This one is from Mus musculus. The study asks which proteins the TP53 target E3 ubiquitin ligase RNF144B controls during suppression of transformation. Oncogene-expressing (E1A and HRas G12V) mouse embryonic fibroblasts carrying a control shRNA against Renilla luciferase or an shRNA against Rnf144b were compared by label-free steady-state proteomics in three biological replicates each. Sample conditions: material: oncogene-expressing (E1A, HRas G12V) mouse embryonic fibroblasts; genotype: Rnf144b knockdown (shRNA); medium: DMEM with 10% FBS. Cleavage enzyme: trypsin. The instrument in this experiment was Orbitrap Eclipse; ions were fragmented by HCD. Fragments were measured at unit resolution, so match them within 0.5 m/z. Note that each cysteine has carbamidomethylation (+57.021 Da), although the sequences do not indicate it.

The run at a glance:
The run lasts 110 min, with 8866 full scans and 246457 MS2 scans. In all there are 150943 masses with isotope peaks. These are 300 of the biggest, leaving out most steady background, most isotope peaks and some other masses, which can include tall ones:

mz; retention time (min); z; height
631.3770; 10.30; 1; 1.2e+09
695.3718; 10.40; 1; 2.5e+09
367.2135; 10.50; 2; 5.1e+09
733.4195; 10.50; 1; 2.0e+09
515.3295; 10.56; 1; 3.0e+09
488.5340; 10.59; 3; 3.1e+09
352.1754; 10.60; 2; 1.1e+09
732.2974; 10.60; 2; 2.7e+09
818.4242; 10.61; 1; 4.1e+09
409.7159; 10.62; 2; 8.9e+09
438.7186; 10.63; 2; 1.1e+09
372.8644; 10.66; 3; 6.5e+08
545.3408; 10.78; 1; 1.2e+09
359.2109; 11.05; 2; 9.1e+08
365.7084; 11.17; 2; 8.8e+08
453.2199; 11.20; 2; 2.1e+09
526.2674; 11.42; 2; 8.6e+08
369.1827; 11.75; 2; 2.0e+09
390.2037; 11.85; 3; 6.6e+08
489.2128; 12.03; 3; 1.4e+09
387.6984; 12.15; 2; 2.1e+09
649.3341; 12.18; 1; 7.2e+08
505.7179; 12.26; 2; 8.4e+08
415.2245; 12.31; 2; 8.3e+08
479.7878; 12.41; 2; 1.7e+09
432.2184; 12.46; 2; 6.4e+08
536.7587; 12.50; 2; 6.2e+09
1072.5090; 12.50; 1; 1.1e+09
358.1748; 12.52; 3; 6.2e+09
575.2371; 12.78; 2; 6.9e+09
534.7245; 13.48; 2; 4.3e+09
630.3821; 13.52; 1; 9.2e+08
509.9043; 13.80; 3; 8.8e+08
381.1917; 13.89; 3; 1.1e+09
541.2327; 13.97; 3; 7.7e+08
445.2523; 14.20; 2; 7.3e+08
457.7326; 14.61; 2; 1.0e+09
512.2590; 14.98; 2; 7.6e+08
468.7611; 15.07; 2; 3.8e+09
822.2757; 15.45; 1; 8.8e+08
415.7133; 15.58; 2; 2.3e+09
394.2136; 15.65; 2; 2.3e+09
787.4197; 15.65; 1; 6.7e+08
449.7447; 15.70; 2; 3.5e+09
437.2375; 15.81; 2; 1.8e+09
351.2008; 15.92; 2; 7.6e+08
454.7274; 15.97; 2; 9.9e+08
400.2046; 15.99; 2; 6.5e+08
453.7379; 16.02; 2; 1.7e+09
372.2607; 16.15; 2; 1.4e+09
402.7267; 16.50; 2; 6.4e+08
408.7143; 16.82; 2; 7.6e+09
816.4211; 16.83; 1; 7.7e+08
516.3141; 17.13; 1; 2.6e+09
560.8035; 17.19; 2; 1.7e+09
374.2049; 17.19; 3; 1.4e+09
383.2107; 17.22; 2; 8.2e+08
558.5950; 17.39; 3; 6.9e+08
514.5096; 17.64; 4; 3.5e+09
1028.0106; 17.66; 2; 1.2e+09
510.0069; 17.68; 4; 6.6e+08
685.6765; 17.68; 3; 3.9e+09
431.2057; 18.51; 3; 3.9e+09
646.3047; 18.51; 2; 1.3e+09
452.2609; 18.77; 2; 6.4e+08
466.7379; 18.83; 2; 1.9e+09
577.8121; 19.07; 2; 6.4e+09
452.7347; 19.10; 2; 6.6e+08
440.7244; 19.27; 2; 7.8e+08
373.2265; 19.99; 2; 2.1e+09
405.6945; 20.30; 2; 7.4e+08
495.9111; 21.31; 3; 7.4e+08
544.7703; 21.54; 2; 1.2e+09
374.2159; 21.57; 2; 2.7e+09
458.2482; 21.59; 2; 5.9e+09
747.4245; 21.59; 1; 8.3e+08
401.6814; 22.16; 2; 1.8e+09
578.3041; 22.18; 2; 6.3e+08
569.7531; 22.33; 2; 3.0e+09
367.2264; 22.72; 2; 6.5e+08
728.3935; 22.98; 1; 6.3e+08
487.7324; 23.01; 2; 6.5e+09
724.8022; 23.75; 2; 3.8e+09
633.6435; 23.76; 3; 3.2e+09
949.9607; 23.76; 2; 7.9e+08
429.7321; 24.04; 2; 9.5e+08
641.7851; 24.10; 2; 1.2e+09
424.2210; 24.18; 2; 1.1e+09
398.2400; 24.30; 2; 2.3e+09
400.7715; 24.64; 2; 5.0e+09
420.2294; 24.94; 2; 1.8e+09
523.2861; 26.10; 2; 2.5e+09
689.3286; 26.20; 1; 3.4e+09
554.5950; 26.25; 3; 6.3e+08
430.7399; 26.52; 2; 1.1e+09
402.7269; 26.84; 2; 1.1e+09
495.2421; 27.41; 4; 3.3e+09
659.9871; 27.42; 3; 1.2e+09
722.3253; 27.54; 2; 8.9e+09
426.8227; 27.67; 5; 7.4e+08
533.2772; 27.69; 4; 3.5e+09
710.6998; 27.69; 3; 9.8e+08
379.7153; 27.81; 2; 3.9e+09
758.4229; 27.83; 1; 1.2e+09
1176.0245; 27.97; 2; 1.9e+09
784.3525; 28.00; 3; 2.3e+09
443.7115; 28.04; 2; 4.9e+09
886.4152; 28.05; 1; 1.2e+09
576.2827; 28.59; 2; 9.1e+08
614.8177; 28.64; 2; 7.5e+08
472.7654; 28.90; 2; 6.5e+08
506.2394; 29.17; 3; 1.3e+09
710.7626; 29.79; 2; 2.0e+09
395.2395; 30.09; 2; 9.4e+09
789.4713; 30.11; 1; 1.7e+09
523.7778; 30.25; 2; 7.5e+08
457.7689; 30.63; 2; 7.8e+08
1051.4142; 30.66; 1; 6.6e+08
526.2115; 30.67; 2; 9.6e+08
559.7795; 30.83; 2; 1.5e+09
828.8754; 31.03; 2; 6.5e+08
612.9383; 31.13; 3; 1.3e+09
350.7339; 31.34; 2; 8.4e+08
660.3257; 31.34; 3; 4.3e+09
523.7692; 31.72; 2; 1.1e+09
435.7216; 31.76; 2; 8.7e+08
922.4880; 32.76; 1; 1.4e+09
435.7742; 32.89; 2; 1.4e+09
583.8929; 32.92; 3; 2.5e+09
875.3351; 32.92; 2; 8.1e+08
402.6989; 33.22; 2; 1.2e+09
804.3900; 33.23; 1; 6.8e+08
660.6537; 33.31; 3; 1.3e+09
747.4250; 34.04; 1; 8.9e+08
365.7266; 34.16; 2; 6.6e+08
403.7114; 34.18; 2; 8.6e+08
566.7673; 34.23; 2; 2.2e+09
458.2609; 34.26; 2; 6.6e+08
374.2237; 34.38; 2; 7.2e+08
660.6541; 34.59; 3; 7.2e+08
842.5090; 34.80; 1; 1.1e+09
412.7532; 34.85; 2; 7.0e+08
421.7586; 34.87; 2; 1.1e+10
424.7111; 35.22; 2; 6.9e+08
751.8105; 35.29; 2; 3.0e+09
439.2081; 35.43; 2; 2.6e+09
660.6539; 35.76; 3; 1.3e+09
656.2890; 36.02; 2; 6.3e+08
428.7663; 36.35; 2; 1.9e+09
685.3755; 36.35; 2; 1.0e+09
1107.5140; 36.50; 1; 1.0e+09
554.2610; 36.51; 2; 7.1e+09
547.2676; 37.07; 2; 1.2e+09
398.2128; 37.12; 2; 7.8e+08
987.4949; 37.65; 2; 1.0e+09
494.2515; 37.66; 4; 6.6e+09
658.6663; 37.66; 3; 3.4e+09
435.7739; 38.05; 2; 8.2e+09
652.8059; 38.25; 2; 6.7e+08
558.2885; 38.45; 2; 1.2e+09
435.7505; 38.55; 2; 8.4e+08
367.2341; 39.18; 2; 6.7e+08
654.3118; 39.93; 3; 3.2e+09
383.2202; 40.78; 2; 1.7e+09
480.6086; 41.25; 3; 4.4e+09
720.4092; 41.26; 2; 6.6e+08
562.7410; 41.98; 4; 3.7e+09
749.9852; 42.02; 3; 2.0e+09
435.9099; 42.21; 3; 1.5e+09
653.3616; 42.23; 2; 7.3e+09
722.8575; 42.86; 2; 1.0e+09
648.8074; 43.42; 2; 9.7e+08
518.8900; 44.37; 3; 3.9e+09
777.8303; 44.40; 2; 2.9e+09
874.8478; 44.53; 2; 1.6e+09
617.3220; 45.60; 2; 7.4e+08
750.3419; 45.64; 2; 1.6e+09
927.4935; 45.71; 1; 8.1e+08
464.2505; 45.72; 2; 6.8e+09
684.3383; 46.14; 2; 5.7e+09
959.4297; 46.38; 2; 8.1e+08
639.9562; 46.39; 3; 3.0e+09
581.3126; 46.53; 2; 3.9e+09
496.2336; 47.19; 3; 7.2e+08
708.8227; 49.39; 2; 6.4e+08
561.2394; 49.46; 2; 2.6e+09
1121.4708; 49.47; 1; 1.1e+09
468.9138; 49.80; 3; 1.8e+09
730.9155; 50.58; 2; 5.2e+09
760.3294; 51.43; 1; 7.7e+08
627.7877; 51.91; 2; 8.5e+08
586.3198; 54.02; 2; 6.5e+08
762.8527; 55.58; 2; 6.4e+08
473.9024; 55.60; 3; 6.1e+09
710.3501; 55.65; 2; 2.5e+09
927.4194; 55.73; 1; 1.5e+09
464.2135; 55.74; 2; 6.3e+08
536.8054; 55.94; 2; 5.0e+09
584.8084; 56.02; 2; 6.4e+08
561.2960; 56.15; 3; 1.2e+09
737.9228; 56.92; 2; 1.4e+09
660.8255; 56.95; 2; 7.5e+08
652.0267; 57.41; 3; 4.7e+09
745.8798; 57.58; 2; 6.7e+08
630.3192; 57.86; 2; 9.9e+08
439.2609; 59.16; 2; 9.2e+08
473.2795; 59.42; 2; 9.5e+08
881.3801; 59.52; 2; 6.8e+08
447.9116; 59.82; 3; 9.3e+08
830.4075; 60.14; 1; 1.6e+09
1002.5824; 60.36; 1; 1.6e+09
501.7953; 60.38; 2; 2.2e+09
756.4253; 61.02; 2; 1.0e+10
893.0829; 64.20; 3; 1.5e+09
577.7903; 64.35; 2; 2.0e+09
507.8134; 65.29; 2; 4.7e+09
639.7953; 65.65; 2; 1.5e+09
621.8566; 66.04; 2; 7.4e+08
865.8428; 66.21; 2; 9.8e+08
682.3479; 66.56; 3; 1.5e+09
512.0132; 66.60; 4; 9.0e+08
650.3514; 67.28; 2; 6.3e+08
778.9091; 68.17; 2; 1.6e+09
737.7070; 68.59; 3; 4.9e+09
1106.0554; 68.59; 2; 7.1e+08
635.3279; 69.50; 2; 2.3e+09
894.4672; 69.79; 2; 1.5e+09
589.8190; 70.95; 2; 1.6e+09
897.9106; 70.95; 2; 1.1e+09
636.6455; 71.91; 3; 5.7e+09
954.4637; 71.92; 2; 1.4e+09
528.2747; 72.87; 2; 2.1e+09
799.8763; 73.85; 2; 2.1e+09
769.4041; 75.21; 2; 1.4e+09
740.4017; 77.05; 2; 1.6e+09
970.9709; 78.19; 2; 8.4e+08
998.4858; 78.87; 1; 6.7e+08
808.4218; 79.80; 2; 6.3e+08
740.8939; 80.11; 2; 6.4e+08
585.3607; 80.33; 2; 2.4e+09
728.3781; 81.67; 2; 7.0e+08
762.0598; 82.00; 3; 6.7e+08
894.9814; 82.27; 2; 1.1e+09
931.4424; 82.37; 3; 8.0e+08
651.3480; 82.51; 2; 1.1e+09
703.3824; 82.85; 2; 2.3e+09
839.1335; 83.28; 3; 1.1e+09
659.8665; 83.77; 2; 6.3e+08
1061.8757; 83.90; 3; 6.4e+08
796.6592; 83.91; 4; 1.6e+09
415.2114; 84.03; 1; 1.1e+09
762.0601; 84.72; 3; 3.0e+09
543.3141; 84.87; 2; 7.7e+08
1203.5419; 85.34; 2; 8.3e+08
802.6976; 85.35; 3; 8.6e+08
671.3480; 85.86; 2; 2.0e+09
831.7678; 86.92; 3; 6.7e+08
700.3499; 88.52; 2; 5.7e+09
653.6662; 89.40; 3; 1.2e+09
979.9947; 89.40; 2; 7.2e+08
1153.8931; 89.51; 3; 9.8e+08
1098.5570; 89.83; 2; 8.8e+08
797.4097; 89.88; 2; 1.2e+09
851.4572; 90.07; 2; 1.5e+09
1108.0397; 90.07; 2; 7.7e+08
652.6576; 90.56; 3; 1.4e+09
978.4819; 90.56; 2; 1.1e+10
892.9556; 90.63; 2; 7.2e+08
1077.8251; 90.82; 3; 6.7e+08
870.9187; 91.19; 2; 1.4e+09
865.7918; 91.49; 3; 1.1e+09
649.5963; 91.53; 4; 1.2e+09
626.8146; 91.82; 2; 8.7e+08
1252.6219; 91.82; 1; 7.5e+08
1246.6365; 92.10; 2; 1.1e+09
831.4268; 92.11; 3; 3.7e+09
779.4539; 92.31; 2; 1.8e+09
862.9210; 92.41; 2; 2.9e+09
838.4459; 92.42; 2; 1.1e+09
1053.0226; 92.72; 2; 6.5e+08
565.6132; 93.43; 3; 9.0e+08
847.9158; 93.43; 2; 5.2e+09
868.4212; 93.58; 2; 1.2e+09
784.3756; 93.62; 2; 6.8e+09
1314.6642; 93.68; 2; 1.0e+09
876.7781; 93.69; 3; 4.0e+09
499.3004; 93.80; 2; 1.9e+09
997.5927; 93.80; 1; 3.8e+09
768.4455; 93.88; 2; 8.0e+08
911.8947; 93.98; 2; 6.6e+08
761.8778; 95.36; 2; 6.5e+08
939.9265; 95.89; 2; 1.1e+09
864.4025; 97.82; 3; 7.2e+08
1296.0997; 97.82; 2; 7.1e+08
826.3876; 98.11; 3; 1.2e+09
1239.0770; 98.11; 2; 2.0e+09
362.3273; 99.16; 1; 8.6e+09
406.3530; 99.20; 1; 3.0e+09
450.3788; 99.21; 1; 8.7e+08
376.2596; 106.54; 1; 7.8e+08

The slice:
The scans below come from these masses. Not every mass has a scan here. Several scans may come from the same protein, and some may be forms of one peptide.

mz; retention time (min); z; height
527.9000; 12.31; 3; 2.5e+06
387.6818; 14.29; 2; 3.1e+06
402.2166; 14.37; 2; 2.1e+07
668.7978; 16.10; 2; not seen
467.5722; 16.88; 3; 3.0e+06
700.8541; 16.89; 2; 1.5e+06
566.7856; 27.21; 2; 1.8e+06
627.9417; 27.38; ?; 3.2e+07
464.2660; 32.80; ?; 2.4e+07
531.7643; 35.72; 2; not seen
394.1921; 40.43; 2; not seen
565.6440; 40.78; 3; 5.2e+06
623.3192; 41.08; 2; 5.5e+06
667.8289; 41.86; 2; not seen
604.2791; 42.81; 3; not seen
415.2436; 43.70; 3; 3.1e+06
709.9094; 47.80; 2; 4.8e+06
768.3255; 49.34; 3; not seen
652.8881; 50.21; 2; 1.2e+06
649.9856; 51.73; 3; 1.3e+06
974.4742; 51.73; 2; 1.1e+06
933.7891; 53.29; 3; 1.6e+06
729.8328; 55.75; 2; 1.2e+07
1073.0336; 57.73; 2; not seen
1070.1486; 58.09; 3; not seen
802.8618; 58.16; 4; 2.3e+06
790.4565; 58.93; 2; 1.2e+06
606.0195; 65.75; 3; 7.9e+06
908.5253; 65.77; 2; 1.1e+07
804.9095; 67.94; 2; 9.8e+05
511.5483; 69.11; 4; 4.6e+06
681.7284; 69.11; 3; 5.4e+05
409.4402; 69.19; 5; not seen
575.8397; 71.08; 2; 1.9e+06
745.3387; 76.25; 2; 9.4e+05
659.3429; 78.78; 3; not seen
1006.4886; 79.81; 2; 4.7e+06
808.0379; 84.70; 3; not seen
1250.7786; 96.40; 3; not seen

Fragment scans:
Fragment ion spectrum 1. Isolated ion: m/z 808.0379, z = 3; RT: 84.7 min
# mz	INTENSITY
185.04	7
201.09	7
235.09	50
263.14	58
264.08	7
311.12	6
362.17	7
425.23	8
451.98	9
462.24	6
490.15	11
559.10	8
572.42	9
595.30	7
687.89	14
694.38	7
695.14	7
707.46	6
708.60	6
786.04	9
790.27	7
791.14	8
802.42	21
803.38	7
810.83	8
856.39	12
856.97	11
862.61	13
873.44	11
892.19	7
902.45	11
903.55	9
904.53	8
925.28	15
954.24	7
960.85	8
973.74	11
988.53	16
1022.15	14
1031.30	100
Fragment assignments: 235.09 (a2); 263.14 (b2); 362.17 (b3); 425.23 (y3); 572.42 (y4); 687.89 (y18+++); 802.42 (y6); 803.38 (y6 isotope); 810.83 (b15++); 856.39 (y7-NH3); 873.44 (y7); 925.28 (y16++); 988.53 (y8); 1022.15 (y18-H2O++); 1031.30 (y18++)
Hits:
1. VYVPDGGYSYMTTDATEFLHR, probability 0.99
From: L-fucose kinase (Fcsk, Q7TMC8)

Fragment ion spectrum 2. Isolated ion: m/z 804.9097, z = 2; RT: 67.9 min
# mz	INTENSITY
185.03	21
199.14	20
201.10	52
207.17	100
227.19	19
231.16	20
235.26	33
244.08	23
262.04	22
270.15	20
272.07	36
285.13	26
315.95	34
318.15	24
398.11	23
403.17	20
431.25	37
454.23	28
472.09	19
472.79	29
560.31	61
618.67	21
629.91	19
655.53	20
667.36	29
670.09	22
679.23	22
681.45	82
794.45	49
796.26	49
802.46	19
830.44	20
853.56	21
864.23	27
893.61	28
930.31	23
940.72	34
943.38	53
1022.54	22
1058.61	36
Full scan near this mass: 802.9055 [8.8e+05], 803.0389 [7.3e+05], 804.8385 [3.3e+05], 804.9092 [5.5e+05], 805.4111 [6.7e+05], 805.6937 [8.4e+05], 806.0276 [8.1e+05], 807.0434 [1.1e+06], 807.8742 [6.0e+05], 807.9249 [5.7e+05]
Fragment assignments: 201.10 (b2); 244.08 (y2-NH3); 318.15 (y3); 403.17 (b4); 431.25 (y4); 472.09 (b5-H2O); 560.31 (y10++); 681.45 (y6); 794.45 (y7); 796.26 (p-H2O++); 893.61 (y8); 1022.54 (y9)
Hits:
1. SIDSSPEVISYLGNK, probability 0.99
From: Serine/threonine-protein kinase SMG1 (Smg1, Q8BKX6)

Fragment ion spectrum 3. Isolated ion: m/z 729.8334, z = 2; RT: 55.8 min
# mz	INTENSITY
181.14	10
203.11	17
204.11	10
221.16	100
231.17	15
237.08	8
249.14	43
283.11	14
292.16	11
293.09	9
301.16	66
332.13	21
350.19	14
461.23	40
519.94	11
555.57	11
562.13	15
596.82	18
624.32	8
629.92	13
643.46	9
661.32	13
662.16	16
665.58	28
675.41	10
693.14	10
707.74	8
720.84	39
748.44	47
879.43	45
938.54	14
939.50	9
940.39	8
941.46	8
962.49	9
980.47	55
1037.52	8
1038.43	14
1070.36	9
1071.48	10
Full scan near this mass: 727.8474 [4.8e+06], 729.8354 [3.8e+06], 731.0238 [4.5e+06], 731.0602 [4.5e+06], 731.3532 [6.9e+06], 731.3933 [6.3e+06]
Fragment assignments: 204.11 (y2); 221.16 (a2); 231.17 (b2-H2O); 249.14 (b2); 283.11 (y3-H2O); 301.16 (y3); 332.13 (b3-H2O); 350.19 (b3); 461.23 (y4); 555.57 (y10++); 596.82 (y11-H2O++); 661.32 (y6); 720.84 (p-H2O++); 748.44 (y7); 879.43 (y8); 962.49 (y9-H2O); 980.47 (y9)
Hits:
1. TFTETMSSLCPGK, probability 0.99
From: MYG1 exonuclease (Myg1, Q9JK81)

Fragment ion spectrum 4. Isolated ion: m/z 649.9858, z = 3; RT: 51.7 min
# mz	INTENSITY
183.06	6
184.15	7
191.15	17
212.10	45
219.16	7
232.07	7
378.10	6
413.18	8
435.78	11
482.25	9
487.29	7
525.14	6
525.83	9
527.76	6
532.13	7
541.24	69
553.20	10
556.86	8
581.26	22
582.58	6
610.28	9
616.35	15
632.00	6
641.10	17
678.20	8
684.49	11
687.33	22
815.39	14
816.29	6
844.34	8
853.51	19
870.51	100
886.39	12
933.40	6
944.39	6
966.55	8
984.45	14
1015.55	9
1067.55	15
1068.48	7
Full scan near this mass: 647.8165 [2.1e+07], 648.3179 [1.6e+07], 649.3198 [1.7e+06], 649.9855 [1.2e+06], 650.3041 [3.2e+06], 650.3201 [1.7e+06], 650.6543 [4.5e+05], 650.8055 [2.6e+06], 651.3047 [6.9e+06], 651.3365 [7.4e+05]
Fragment assignments: 191.15 (b4++); 482.25 (a5); 487.29 (y4); 553.20 (a6); 581.26 (b6); 616.35 (y5); 678.20 (b7); 684.49 (y13++); 687.33 (y6); 815.39 (y7); 816.29 (y7 isotope); 844.34 (b9-H2O); 886.39 (y8); 933.40 (b10); 1015.55 (y9)
Hits:
1. PAPDEAPPSAEAQAEQLAR, probability 0.90
From: UPF0488 protein C8orf33 homolog (Q3U6N9)

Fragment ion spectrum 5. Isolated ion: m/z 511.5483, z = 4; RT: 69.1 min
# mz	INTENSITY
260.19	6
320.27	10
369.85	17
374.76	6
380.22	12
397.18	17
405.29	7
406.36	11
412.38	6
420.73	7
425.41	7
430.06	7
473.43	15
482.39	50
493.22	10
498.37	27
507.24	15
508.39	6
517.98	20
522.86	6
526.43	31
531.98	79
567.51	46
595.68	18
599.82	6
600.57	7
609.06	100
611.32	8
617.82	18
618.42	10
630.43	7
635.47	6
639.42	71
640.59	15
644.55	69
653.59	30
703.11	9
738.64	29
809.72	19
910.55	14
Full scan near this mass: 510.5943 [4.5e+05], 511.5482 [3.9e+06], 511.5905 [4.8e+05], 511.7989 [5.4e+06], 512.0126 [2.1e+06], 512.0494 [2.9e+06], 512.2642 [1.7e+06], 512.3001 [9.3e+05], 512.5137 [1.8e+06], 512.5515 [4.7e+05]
Fragment assignments: 260.19 (y2); 320.27 (y5++); 369.85 (y6++); 374.76 (b6++); 380.22 (y3-NH3); 397.18 (y3); 405.29 (y7++); 425.41 (b7++); 482.39 (b8++); 498.37 (b4); 507.24 (p-H2O++++); 522.86 (b9-H2O++); 526.43 (y4); 531.98 (b9++); 567.51 (b10++); 595.68 (b16+++); 609.06 (b11-H2O++); 611.32 (b5); 617.82 (b11++); 639.42 (y5); 640.59 (y5 isotope); 644.55 (b12-H2O++); 653.59 (b12++); 703.11 (b13++); 738.64 (y6); 809.72 (y7); 910.55 (y8)
Hits:
1. RLIDLHTNVATAVLEHIK, probability 0.99
From: Sec1 family domain-containing protein 1 (Scfd1, Q8BRF7)

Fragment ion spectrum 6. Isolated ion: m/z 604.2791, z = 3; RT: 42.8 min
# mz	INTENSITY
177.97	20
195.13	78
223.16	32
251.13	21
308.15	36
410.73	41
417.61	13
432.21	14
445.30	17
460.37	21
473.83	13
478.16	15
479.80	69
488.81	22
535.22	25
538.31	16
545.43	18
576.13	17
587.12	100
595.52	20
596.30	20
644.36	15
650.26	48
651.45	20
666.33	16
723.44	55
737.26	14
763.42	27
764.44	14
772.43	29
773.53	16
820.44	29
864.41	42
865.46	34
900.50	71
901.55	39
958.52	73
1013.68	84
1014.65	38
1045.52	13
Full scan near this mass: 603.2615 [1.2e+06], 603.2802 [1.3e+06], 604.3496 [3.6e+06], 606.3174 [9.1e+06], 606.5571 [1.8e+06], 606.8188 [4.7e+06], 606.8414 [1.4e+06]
Fragment assignments: 417.61 (b8++); 535.22 (y4); 595.52 (y10++); 650.26 (y5); 651.45 (y5 isotope); 737.26 (b7); 763.42 (y6); 764.44 (y6 isotope); 864.41 (y7)
Hits:
1. MQPHGADPLTLDECAR, probability 0.90
From: Tuftelin-interacting protein 11 (Tfip11, Q9ERA6)

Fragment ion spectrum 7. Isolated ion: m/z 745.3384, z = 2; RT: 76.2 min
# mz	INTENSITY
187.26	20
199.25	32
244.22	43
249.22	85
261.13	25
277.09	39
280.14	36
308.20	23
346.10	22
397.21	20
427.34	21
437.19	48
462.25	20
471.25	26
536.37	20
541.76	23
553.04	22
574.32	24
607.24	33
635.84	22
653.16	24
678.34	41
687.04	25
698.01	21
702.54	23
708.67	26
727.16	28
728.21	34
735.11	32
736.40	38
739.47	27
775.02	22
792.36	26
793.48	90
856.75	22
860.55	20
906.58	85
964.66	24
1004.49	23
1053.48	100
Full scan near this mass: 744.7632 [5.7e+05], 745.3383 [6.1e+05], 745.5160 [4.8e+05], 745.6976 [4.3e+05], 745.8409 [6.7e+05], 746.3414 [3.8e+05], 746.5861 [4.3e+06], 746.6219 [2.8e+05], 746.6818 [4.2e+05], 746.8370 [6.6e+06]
Fragment assignments: 244.22 (y2); 249.22 (a2); 277.09 (b2); 397.21 (y7++); 437.19 (b3); 462.25 (y4); 607.24 (y10++); 678.34 (y6); 736.40 (p-H2O++); 793.48 (y7); 906.58 (y8); 1053.48 (y9)
Hits:
1. LYCFLDTDSMPK, probability 0.99
From: Unconventional myosin-X (Myo10, F8VQB6)

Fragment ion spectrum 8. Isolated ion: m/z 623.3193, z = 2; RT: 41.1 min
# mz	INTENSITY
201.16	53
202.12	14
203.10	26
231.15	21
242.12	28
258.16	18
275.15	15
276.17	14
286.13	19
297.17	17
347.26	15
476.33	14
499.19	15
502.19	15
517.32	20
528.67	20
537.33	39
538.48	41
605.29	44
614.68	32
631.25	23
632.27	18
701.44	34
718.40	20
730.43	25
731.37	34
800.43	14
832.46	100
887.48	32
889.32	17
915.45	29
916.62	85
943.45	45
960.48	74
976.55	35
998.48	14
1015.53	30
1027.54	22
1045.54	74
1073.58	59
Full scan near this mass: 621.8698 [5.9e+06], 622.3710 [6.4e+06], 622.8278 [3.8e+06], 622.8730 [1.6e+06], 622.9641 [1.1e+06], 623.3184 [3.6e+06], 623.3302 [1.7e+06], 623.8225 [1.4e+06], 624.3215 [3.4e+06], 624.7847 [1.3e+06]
Fragment assignments: 201.16 (b2); 258.16 (y2-NH3); 275.15 (y2); 499.19 (b5-NH3); 502.19 (y4); 614.68 (p-H2O++); 631.25 (y5); 730.43 (y6); 916.62 (y8); 1027.54 (y9-H2O); 1045.54 (y9)
Hits:
1. SLEGQ(deam)VENLQK, probability 0.40
2. SLEGQVEN(deam)LQK, probability 0.35
3. SLEGQVENLQ(deam)K, probability 0.05
From: Nucleoprotein TPR (Tpr, F6ZDS4), if the peptide is right

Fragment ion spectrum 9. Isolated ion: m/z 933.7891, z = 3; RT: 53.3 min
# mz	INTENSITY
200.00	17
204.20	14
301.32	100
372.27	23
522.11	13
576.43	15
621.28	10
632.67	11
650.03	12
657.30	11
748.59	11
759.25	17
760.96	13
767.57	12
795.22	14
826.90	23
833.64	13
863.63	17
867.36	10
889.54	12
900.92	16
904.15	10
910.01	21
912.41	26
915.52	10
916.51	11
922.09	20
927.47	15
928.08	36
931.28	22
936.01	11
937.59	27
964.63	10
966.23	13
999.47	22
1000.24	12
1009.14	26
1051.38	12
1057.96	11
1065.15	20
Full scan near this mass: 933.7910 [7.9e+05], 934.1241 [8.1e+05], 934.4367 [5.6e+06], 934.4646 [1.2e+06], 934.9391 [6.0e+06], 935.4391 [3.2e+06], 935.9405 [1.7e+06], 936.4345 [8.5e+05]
Fragment assignments: 200.00 (b2); 204.20 (y2); 301.32 (y3); 372.27 (y4); 867.36 (y26+++); 900.92 (y18++); 910.01 (y27+++); 927.47 (p-H2O+++); 937.59 (y10); 999.47 (b10); 1065.15 (b21++)
Hits:
1. AQASGSSHCIPTLSHPDDPGLNALAPGK with an M+1 precursor, probability 0.90
From: E3 ubiquitin-protein ligase BRE1B (Rnf40, Q3U319)

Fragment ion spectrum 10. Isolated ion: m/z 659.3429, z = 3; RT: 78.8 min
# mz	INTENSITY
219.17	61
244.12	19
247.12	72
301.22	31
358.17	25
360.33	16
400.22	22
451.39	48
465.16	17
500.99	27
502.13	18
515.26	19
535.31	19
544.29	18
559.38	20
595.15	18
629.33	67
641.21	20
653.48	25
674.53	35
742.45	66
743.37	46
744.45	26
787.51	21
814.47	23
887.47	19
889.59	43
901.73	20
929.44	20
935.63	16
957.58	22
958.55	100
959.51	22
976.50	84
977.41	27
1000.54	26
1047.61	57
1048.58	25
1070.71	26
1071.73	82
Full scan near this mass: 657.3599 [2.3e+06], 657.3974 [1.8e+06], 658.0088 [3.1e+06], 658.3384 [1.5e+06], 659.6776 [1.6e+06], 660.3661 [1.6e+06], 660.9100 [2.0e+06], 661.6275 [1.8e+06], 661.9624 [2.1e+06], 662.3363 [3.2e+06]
Fragment assignments: 244.12 (y2); 301.22 (y3); 358.17 (a3); 400.22 (y4); 465.16 (b7++); 500.99 (b8++); 515.26 (y5); 535.31 (b9-H2O++); 544.29 (b9++); 559.38 (b14+++); 629.33 (y6); 653.48 (p-H2O+++); 674.53 (b11++); 742.45 (y7); 889.59 (y8); 929.44 (b7); 976.50 (y9); 977.41 (y9 isotope); 1000.54 (b8); 1047.61 (y10); 1048.58 (y10 isotope)
Hits:
1. KKEDELWASFLNDVGPK, probability 0.99
From: Craniofacial development protein 1 (Cfdp1, O88271)

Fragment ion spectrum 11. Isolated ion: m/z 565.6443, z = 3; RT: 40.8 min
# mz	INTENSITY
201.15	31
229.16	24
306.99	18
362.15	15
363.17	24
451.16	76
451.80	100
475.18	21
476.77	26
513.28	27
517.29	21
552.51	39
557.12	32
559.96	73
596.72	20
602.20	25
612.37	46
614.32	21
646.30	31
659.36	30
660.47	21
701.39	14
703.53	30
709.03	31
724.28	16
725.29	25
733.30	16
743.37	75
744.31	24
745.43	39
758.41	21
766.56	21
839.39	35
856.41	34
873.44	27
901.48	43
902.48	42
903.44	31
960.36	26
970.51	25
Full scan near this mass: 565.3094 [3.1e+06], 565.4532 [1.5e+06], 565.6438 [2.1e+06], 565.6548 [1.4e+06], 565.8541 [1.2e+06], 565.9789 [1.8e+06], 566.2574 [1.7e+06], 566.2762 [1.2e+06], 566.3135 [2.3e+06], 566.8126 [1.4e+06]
Fragment assignments: 362.15 (y3); 363.17 (y6++ or b6-H2O++); 475.18 (y4); 476.77 (y8++ or b8-H2O++); 513.28 (b4); 517.29 (b13+++); 559.96 (p-H2O+++); 612.37 (y5); 614.32 (b5); 724.28 (b12++); 725.29 (y6 or b6-H2O); 743.37 (b6); 744.31 (b6 isotope); 839.39 (y7); 856.41 (b7); 970.51 (b8)
Hits:
1. RQLDTEINLHLNTK, probability 0.99
From: Nucleoprotein TPR (Tpr, F6ZDS4)

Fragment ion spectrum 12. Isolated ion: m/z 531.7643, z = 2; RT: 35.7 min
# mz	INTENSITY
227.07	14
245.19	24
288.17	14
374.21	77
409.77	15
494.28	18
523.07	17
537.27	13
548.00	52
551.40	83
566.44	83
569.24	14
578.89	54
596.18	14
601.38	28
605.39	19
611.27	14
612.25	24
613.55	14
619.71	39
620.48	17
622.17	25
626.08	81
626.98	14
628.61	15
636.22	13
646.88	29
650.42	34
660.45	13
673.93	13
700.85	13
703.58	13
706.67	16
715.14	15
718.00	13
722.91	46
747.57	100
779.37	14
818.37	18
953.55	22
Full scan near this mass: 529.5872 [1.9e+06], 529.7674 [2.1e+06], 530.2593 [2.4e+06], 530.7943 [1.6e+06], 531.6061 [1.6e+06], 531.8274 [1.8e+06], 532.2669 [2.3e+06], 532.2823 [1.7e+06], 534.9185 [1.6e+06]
Fragment assignments: 227.07 (b2-H2O); 245.19 (b2); 288.17 (a3); 374.21 (y7++); 409.77 (y8++); 494.28 (y4 or b5-H2O); 523.07 (p-H2O++); 551.40 (y5); 569.24 (b6); 650.42 (y6); 747.57 (y7); 818.37 (y8)
Hits:
1. EDAPVGPHLQ, probability 0.99
From: Eukaryotic translation initiation factor 3 subunit A (Eif3a, P23116)

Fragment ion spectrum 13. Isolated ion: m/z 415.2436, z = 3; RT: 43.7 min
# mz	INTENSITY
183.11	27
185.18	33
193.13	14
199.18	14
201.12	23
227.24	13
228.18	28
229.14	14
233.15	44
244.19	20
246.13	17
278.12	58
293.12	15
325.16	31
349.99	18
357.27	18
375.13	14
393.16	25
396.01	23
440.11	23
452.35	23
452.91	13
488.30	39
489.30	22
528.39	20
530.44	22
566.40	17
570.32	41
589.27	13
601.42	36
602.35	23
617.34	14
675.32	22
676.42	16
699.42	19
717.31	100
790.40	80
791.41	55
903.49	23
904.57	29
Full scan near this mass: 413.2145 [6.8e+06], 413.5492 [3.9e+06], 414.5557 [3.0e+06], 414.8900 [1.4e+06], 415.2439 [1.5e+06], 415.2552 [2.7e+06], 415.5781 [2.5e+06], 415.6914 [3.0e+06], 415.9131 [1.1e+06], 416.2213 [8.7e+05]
Fragment assignments: 185.18 (b2); 244.19 (y2); 396.01 (y6++); 452.35 (y7++); 528.39 (y4); 530.44 (y9++); 675.32 (y5); 699.42 (b7-NH3); 790.40 (y6); 903.49 (y7)
Hits:
1. LAGVIN(deam)FQRPK, probability 0.90
From: 26S proteasome non-ATPase regulatory subunit 12 (Psmd12, Q9D8W5)

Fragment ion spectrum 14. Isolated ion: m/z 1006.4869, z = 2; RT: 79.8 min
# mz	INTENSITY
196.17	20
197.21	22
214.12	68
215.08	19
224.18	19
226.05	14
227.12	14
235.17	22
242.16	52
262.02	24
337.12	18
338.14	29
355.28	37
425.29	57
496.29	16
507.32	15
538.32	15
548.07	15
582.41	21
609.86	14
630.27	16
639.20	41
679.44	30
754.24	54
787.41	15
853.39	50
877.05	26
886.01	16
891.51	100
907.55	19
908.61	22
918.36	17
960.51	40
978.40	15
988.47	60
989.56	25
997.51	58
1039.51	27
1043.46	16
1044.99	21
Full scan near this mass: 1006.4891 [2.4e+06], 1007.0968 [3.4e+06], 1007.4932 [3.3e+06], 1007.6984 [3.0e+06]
Fragment assignments: 214.12 (a2); 224.18 (b2-H2O); 242.16 (b2); 262.02 (y2); 337.12 (b3-H2O); 338.14 (b3-NH3); 355.28 (b3); 425.29 (y3); 496.29 (b5-NH3); 538.32 (y4); 582.41 (b6-H2O); 639.20 (y5); 754.24 (y6); 853.39 (y7); 877.05 (y16-H2O++); 886.01 (y16++); 997.51 (p-H2O++); 1039.51 (y9); 1043.46 (b10-NH3)
Hits:
1. QLLGTSEEDSVVDTIYDK, probability 0.99
From: MYG1 exonuclease (Myg1, Q9JK81)

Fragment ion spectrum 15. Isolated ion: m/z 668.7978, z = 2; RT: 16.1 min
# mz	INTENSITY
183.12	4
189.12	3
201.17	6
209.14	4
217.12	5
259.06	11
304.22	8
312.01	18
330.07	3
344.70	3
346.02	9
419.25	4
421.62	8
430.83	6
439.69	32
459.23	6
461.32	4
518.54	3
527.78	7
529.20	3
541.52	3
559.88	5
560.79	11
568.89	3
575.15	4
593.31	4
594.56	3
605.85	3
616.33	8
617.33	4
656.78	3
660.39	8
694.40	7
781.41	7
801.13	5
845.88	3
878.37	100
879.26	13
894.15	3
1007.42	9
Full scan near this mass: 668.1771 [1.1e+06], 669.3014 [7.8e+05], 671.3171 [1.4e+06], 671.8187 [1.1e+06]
Fragment assignments: 183.12 (b2-H2O); 201.17 (b2); 304.22 (y2); 330.07 (b3); 419.25 (y3); 439.69 (y8++); 459.23 (b4); 568.89 (y10++); 593.31 (y5); 694.40 (y6); 781.41 (y7); 878.37 (y8); 879.26 (y8 isotope); 1007.42 (y9)
Hits:
1. ISEEPSTSSDER, probability 0.99
From: Transcriptional activator GLI3 (Gli3, Q61602)

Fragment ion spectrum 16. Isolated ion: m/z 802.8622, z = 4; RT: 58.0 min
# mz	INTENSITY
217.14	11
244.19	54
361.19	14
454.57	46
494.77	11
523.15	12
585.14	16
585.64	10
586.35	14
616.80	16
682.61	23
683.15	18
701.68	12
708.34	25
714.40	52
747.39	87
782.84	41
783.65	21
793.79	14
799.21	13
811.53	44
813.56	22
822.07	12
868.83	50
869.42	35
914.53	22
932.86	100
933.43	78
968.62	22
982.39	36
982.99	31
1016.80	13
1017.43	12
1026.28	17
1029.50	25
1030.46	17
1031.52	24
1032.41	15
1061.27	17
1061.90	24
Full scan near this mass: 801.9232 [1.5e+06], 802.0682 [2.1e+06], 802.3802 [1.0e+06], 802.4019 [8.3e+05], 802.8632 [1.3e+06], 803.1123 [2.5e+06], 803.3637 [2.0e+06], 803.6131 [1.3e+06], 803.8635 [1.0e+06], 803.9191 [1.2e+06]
Fragment assignments: 244.19 (y2); 683.15 (b11++); 714.40 (y6); 747.39 (b12++); 782.84 (b13++); 811.53 (b14++); 813.56 (y7); 868.83 (b15++); 914.53 (y8); 932.86 (b16++); 982.39 (b17++); 1026.28 (b18++); 1029.50 (y9); 1030.46 (y9 isotope)
Hits:
1. RTREEEEDSTMEAGDQVSEDTVEMPLPK, probability 0.99
From: Nucleoprotein TPR (Tpr, F6ZDS4)

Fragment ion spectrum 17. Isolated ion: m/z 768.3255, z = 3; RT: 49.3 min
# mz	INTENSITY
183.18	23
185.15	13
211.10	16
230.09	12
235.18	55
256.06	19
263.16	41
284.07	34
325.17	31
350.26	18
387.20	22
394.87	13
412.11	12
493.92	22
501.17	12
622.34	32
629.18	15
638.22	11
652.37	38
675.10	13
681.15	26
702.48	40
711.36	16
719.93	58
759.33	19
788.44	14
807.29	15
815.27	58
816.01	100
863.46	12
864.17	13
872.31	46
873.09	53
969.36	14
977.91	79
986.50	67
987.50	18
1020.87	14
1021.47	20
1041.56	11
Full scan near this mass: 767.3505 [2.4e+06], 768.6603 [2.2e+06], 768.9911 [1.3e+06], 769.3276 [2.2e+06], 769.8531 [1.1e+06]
Fragment assignments: 235.18 (a2); 263.16 (b2); 350.26 (b3); 394.87 (y6++); 493.92 (y8++); 622.34 (y10++); 652.37 (y16+++); 681.15 (y17+++); 702.48 (y11++); 788.44 (y6); 815.27 (y13++); 863.46 (y14-H2O++); 872.31 (y14++); 977.91 (y16++); 986.50 (y8); 987.50 (y8 isotope); 1020.87 (y17++)
Hits:
1. DFSPINPECPCPTCQTHSR, probability 0.99
From: Queuine tRNA-ribosyltransferase catalytic subunit 1 (Qtrt1, Q9JMA2)

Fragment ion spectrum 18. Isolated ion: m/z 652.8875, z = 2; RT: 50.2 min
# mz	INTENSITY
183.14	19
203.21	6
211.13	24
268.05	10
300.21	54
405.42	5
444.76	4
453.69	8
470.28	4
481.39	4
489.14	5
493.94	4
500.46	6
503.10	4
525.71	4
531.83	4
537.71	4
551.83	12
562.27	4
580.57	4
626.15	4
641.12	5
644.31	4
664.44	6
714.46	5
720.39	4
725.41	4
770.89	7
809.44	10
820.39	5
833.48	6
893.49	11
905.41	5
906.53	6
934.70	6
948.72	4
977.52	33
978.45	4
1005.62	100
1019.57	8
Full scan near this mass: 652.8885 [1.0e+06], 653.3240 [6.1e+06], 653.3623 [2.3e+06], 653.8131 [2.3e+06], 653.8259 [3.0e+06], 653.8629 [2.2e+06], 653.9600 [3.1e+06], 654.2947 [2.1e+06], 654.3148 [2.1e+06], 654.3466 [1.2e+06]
Fragment assignments: 203.21 (y2); 268.05 (b3-H2O); 300.21 (y3); 551.83 (b11++); 664.44 (y7); 720.39 (b7-H2O); 809.44 (b8); 906.53 (b9); 948.72 (y9); 1005.62 (b10); 1019.57 (y10)
Hits:
1. ATLAQRPAPVPLA, probability 0.99
From: MYG1 exonuclease (Myg1, Q9JK81)

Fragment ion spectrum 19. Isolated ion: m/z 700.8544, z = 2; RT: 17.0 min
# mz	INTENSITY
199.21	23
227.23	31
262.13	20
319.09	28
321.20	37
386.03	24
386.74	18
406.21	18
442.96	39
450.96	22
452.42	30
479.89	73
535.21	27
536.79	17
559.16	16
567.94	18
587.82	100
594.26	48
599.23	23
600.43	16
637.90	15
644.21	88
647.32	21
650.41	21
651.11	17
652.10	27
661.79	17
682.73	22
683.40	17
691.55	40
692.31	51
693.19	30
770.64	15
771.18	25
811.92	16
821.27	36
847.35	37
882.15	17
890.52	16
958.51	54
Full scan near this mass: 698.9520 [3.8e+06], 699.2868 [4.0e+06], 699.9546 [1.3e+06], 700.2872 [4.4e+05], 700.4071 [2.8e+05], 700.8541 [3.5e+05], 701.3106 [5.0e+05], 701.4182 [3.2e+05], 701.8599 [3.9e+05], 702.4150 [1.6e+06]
Fragment assignments: 199.21 (a2); 227.23 (b2); 262.13 (y2); 319.09 (y3); 406.21 (y4); 442.96 (b4); 479.89 (y9++); 587.82 (y11++); 594.26 (y6); 644.21 (y12++); 691.55 (p-H2O++); 821.27 (y8); 890.52 (b8-H2O); 958.51 (y9)
Hits:
1. LLSEHQVTSSGDK, probability 0.99
From: Tyrosine-protein kinase ABL2 (Abl2, Q4JIM5)

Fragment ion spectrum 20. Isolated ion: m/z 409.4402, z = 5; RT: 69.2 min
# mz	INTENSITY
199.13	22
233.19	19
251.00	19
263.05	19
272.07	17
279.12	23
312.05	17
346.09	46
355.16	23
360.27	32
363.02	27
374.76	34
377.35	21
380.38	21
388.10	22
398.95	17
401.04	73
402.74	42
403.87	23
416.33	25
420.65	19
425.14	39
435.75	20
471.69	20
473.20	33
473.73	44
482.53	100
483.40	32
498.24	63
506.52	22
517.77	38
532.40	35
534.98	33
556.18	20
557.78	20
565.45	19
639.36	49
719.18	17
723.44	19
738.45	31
The same neutral mass as scan 5, in a different charge state and at about the same time. Recurring here: scan 5's b4, b6++, b7++, y5 and y6.
Fragment assignments: 199.13 (y3++); 374.76 (b6++); 425.14 (b7++); 498.24 (b4); 639.36 (y5); 738.45 (y6)
Hits:
1. RLIDLHTNVATAVLEHIK, probability 0.99
From: Sec1 family domain-containing protein 1 (Scfd1, Q8BRF7)

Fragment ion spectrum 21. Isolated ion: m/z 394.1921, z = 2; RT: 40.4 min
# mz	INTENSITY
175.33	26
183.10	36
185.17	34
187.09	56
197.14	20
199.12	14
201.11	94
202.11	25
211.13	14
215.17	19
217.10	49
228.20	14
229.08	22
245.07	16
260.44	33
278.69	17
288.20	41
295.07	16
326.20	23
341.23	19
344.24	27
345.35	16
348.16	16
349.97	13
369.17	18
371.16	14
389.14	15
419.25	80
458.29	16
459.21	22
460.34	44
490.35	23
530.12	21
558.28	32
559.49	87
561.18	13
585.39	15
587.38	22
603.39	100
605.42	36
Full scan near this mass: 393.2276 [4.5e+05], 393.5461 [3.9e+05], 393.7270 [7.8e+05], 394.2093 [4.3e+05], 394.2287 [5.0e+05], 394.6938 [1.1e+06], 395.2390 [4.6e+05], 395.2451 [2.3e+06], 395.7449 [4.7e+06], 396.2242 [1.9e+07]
Fragment assignments: 183.10 (b2); 288.20 (y2); 369.17 (b4); 419.25 (y3); 605.42 (y5)
Hits:
1. (pyro)-QAGEMIR, probability 0.95
From: Inositol monophosphatase 1 (Impa1, O55023)

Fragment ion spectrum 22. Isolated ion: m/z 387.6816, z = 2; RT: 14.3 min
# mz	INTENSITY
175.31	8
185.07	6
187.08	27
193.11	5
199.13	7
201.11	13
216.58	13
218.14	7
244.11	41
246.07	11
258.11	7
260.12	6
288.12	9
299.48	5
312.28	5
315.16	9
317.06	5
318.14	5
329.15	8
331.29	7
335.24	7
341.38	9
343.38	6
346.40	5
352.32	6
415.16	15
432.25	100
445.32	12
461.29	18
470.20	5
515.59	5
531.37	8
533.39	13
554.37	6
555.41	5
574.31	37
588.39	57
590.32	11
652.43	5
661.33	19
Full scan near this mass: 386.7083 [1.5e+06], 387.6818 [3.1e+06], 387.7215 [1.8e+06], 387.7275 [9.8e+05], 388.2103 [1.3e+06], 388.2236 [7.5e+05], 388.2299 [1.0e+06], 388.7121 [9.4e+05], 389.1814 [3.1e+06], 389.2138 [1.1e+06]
Fragment assignments: 175.31 (y1); 187.08 (b2); 244.11 (b3); 335.24 (y2); 343.38 (b4); 415.16 (y3-NH3); 432.25 (y3); 531.37 (y4); 588.39 (y5)
Hits:
1. DAGVPCR, probability 0.99
From: Bifunctional polynucleotide phosphatase/kinase (Pnkp, Q9JLV6)

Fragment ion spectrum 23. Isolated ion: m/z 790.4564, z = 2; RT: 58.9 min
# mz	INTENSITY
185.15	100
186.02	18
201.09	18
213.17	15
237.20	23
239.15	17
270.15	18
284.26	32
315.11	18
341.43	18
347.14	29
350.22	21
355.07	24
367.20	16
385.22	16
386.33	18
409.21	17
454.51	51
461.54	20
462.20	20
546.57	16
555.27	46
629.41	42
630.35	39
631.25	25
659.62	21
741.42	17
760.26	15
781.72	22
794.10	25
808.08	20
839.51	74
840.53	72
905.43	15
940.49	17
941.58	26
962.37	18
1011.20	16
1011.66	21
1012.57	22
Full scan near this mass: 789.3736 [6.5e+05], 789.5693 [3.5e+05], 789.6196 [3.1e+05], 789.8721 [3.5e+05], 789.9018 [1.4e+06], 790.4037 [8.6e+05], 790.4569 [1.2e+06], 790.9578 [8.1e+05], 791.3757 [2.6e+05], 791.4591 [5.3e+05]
Fragment assignments: 185.15 (b2); 284.26 (b3); 367.20 (b4-H2O); 385.22 (b4); 386.33 (y4-H2O); 555.27 (y12++); 629.41 (y7); 741.42 (b8); 781.72 (p-H2O++); 839.51 (y9); 940.49 (y10); 1011.66 (y11)
Hits:
1. ALVTSPATPLPAGSGIK, probability 0.99
From: Craniofacial development protein 1 (Cfdp1, O88271)

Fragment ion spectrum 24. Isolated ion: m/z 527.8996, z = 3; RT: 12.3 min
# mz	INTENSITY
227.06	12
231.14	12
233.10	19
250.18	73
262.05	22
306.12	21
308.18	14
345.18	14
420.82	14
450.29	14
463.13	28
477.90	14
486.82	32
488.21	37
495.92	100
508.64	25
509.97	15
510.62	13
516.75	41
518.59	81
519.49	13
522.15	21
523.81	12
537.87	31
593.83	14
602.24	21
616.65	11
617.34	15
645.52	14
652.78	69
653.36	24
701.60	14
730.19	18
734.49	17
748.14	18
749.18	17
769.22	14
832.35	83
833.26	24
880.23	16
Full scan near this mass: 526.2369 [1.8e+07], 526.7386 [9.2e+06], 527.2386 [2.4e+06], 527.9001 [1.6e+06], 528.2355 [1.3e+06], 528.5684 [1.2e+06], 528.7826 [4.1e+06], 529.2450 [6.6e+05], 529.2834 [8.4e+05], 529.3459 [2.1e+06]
Fragment assignments: 250.18 (a2); 262.05 (y2); 488.21 (y4); 522.15 (p-H2O+++); 537.87 (y9++); 602.24 (y10++); 652.78 (y11++); 734.49 (y12++); 832.35 (y7); 833.26 (y7 isotope)
Hits:
1. NYTENKPSCPEDK, probability 0.99
From: FHF complex subunit HOOK interacting protein 2A (Fhip2a, Q8CDM8)

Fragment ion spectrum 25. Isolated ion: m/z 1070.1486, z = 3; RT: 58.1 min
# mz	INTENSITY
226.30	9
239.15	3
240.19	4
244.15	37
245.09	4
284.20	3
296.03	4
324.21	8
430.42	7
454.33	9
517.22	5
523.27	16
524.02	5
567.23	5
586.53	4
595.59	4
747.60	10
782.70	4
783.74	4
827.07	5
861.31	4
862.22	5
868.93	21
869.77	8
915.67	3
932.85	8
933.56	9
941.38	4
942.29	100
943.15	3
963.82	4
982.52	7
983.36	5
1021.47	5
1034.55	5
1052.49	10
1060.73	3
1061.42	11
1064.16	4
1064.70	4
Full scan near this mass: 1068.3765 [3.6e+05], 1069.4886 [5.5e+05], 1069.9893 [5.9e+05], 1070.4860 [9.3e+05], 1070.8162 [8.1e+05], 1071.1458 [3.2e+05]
Same neutral mass as scan 16, at another charge and at about the same time. Shared peaks include scan 16's b12++, b15++, b16++, b17++ and y2.
Fragment assignments: 226.30 (y2-H2O); 240.19 (b2-H2O); 244.15 (y2); 454.33 (y4); 523.27 (b8++); 747.60 (b12++); 868.93 (b15++); 932.85 (b16++); 982.52 (b17++)
Hits:
1. RTREEEEDSTMEAGDQVSEDTVEMPLPK, probability 0.90
From: Nucleoprotein TPR (Tpr, F6ZDS4)

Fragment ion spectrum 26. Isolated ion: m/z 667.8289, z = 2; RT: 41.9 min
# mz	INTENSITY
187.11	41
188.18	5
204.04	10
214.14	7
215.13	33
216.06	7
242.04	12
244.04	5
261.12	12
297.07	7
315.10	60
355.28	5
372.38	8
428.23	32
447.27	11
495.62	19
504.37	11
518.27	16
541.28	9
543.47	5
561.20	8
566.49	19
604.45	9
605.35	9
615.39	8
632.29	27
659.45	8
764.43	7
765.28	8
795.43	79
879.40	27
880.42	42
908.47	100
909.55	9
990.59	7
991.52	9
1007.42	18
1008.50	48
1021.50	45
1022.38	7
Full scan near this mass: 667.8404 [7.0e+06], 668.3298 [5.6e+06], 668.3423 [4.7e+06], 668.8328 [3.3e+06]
Fragment assignments: nothing assigned
Hits: no peptide assigned

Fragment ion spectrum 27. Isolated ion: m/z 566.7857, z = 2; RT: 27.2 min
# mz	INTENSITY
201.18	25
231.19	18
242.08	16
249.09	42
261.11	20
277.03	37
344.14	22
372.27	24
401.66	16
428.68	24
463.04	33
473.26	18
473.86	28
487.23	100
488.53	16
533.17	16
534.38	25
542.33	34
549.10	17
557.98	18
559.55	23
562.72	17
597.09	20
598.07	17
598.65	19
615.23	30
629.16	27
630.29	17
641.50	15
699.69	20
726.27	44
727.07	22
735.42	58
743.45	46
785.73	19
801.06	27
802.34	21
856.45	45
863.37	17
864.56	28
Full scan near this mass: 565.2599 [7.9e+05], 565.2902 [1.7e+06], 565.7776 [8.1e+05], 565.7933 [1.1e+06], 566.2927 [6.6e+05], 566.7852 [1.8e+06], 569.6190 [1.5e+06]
Fragment assignments: 249.09 (a2); 261.11 (y2); 277.03 (b2); 428.68 (y7++); 487.23 (y4); 557.98 (p-H2O++); 615.23 (y5); 743.45 (y6); 856.45 (y7)
Hits:
1. EFIQQPENK, probability 0.99
From: Serine/threonine-protein kinase SMG1 (Smg1, Q8BKX6)

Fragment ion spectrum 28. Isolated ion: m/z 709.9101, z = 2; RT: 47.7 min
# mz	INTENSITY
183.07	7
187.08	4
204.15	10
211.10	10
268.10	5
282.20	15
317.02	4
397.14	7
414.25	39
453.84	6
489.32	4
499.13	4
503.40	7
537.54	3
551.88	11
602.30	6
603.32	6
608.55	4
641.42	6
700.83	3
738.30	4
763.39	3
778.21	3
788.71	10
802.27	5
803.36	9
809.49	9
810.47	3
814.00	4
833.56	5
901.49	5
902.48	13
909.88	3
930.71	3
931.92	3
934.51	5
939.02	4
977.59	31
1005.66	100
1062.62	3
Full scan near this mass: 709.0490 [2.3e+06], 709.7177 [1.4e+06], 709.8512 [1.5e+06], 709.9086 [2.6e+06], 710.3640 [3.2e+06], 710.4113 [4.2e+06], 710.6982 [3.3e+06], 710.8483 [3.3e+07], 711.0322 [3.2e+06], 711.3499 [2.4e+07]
Relative to scan 18, this peptide measures about 114.05 Da heavier. Recurring here: that scan's b8, b10 and b11++. Shifted by that mass: that scan's y3 to 414.25 (y4 here), y9 to 1062.62 (y10 here).
Fragment assignments: 187.08 (y2-NH3); 204.15 (y2); 268.10 (b3-H2O); 397.14 (y4-NH3); 414.25 (y4); 551.88 (b11++); 641.42 (b6); 809.49 (b8); 810.47 (b8 isotope); 934.51 (y9); 977.59 (a10); 1005.66 (b10); 1062.62 (y10)
Hits:
1. ATLAQRPAPVPLAN, probability 0.99
From: MYG1 exonuclease (Myg1, Q9JK81)

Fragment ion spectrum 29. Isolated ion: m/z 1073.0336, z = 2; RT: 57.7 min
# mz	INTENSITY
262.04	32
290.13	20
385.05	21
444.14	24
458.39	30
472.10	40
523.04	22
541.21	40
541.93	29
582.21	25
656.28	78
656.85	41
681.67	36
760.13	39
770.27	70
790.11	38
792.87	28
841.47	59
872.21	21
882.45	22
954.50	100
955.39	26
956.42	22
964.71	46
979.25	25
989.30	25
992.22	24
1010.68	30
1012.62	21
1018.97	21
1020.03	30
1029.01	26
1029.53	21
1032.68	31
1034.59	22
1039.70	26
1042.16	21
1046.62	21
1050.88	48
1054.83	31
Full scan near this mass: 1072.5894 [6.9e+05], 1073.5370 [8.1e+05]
Fragment assignments: 262.04 (y2); 472.10 (y4); 541.93 (y10++); 656.28 (y6); 770.27 (y7); 841.47 (y8); 954.50 (y9); 955.39 (y9 isotope)
Hits:
1. AGISTTSVCEGQIANPSPISR, probability 0.90
From: Protein FAM222B (Fam222b, Q6P539)

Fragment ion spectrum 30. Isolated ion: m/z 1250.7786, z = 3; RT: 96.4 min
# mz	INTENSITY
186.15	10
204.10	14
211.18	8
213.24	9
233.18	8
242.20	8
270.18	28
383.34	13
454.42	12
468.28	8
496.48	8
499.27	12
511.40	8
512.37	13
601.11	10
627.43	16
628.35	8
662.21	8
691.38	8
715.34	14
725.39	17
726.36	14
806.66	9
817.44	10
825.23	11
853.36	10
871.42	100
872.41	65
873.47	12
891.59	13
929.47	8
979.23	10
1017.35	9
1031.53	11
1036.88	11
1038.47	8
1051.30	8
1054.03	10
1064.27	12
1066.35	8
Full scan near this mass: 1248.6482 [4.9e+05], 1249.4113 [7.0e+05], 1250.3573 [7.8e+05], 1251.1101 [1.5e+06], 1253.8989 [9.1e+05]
Fragment assignments: nothing assigned
Hits: unassigned

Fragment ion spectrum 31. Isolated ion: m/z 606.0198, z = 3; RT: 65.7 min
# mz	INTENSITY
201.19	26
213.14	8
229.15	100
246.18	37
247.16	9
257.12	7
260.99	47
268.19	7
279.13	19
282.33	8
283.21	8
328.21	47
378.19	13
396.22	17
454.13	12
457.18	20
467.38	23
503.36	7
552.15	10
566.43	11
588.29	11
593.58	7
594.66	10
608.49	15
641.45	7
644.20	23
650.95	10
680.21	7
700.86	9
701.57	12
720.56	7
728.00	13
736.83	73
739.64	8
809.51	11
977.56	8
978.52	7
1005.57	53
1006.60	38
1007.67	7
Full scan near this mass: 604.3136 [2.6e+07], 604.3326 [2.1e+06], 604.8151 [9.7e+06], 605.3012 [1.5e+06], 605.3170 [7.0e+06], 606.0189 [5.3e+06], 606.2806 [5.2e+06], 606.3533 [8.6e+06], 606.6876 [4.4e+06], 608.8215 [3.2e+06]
Relative to scan 28, this peptide measures about 397.23 Da heavier. Shared peaks include scan 28's b6, b8, b10 and b11++.
Fragment assignments: 229.15 (y2-NH3); 246.18 (y2); 268.19 (b3-H2O); 328.21 (y3-NH3); 454.13 (b9++); 467.38 (b5-H2O); 503.36 (b10++); 552.15 (b11++); 608.49 (b12++); 641.45 (b6); 644.20 (b13++); 700.86 (b14++); 720.56 (b7-H2O); 736.83 (b15++); 809.51 (b8); 1005.57 (b10); 1006.60 (b10 isotope)
Hits:
1. ATLAQRPAPVPLANAVVQ, probability 0.99
From: MYG1 exonuclease (Myg1, Q9JK81)

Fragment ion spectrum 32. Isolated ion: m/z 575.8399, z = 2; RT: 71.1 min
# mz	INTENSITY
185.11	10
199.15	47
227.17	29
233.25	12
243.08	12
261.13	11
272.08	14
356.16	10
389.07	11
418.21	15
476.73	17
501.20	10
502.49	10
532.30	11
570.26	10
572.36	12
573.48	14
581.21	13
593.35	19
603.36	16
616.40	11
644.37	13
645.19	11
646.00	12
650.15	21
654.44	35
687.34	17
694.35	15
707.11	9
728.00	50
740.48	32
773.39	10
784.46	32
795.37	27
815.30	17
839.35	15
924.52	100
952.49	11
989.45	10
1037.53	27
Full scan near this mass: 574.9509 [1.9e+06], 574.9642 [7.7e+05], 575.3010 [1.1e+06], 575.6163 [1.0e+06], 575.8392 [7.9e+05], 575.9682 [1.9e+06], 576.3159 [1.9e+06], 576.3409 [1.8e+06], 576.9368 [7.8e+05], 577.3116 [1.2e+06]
Fragment assignments: 199.15 (a2); 227.17 (b2); 356.16 (b3); 418.21 (y4); 570.26 (b5); 581.21 (y5); 694.35 (y6); 795.37 (y7); 924.52 (y8); 1037.53 (y9)
Hits:
1. ILETLYTLGK, probability 0.99
From: FHF complex subunit HOOK interacting protein 2A (Fhip2a, Q8CDM8)

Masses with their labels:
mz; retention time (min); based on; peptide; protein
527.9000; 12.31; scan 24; NYTENKPSCPEDK; Fhip2a
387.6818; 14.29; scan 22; DAGVPCR; Pnkp
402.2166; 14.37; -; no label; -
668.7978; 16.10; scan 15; ISEEPSTSSDER; Gli3
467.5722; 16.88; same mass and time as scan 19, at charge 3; LLSEHQVTSSGDK; Abl2
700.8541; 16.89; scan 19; LLSEHQVTSSGDK; Abl2
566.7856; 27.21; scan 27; EFIQQPENK; Smg1
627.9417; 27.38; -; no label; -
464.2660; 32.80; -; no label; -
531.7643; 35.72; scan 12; EDAPVGPHLQ; Eif3a
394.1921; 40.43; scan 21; (pyro)-QAGEMIR; Impa1
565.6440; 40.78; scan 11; RQLDTEINLHLNTK; Tpr
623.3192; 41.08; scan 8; SLEGQ(deam)VENLQK (only a guess); Tpr, if the peptide is right
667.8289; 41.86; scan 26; no label; -
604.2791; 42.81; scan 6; MQPHGADPLTLDECAR; Tfip11
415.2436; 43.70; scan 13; LAGVIN(deam)FQRPK; Psmd12
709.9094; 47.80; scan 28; ATLAQRPAPVPLAN; Myg1
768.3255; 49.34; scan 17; DFSPINPECPCPTCQTHSR; Qtrt1
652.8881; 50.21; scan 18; ATLAQRPAPVPLA; Myg1
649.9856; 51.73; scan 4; PAPDEAPPSAEAQAEQLAR; UPF0488 protein C8orf33 homolog (Q3U6N9)
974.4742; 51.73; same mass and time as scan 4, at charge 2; PAPDEAPPSAEAQAEQLAR; UPF0488 protein C8orf33 homolog (Q3U6N9)
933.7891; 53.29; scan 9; AQASGSSHCIPTLSHPDDPGLNALAPGK with an M+1 precursor; Rnf40
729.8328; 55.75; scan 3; TFTETMSSLCPGK; Myg1
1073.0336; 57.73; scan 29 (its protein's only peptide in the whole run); AGISTTSVCEGQIANPSPISR; Fam222b (rests on one peptide)
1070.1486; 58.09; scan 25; RTREEEEDSTMEAGDQVSEDTVEMPLPK; Tpr
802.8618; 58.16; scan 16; RTREEEEDSTMEAGDQVSEDTVEMPLPK; Tpr
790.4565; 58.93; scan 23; ALVTSPATPLPAGSGIK; Cfdp1
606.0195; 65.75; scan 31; ATLAQRPAPVPLANAVVQ; Myg1
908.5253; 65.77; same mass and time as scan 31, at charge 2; ATLAQRPAPVPLANAVVQ; Myg1
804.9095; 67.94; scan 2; SIDSSPEVISYLGNK; Smg1
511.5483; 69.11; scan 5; RLIDLHTNVATAVLEHIK; Scfd1
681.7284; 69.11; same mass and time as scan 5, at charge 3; RLIDLHTNVATAVLEHIK; Scfd1
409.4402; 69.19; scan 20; RLIDLHTNVATAVLEHIK; Scfd1
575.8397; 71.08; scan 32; ILETLYTLGK; Fhip2a
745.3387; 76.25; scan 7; LYCFLDTDSMPK; Myo10
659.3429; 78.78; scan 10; KKEDELWASFLNDVGPK; Cfdp1
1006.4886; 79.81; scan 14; QLLGTSEEDSVVDTIYDK; Myg1
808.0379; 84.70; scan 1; VYVPDGGYSYMTTDATEFLHR; Fcsk
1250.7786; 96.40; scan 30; no label; -

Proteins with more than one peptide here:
- Scans 2 and 27: 2 peptides of Serine/threonine-protein kinase SMG1 (Smg1, Q8BKX6). These scans cover residues 172-180 and 1173-1187 of its 3658 residues.
- Scans 3, 14, 18, 28 and 31: 5 peptides of MYG1 exonuclease (Myg1, Q9JK81). These scans cover residues 110-122, 145-162 and 363-380 of its 380 residues.
- Scans 10 and 23: 2 peptides of Craniofacial development protein 1 (Cfdp1, O88271). These scans cover residues 104-120 and 199-215 of its 295 residues.
- Scans 11, 16 and 25: 2 peptides of Nucleoprotein TPR (Tpr, F6ZDS4). These scans cover residues 952-965 and 1900-1927 of its 2431 residues. Scan 8 may belong here too.
- Scans 24 and 32: 2 peptides of FHF complex subunit HOOK interacting protein 2A (Fhip2a, Q8CDM8). These scans cover residues 87-96 and 499-511 of its 764 residues.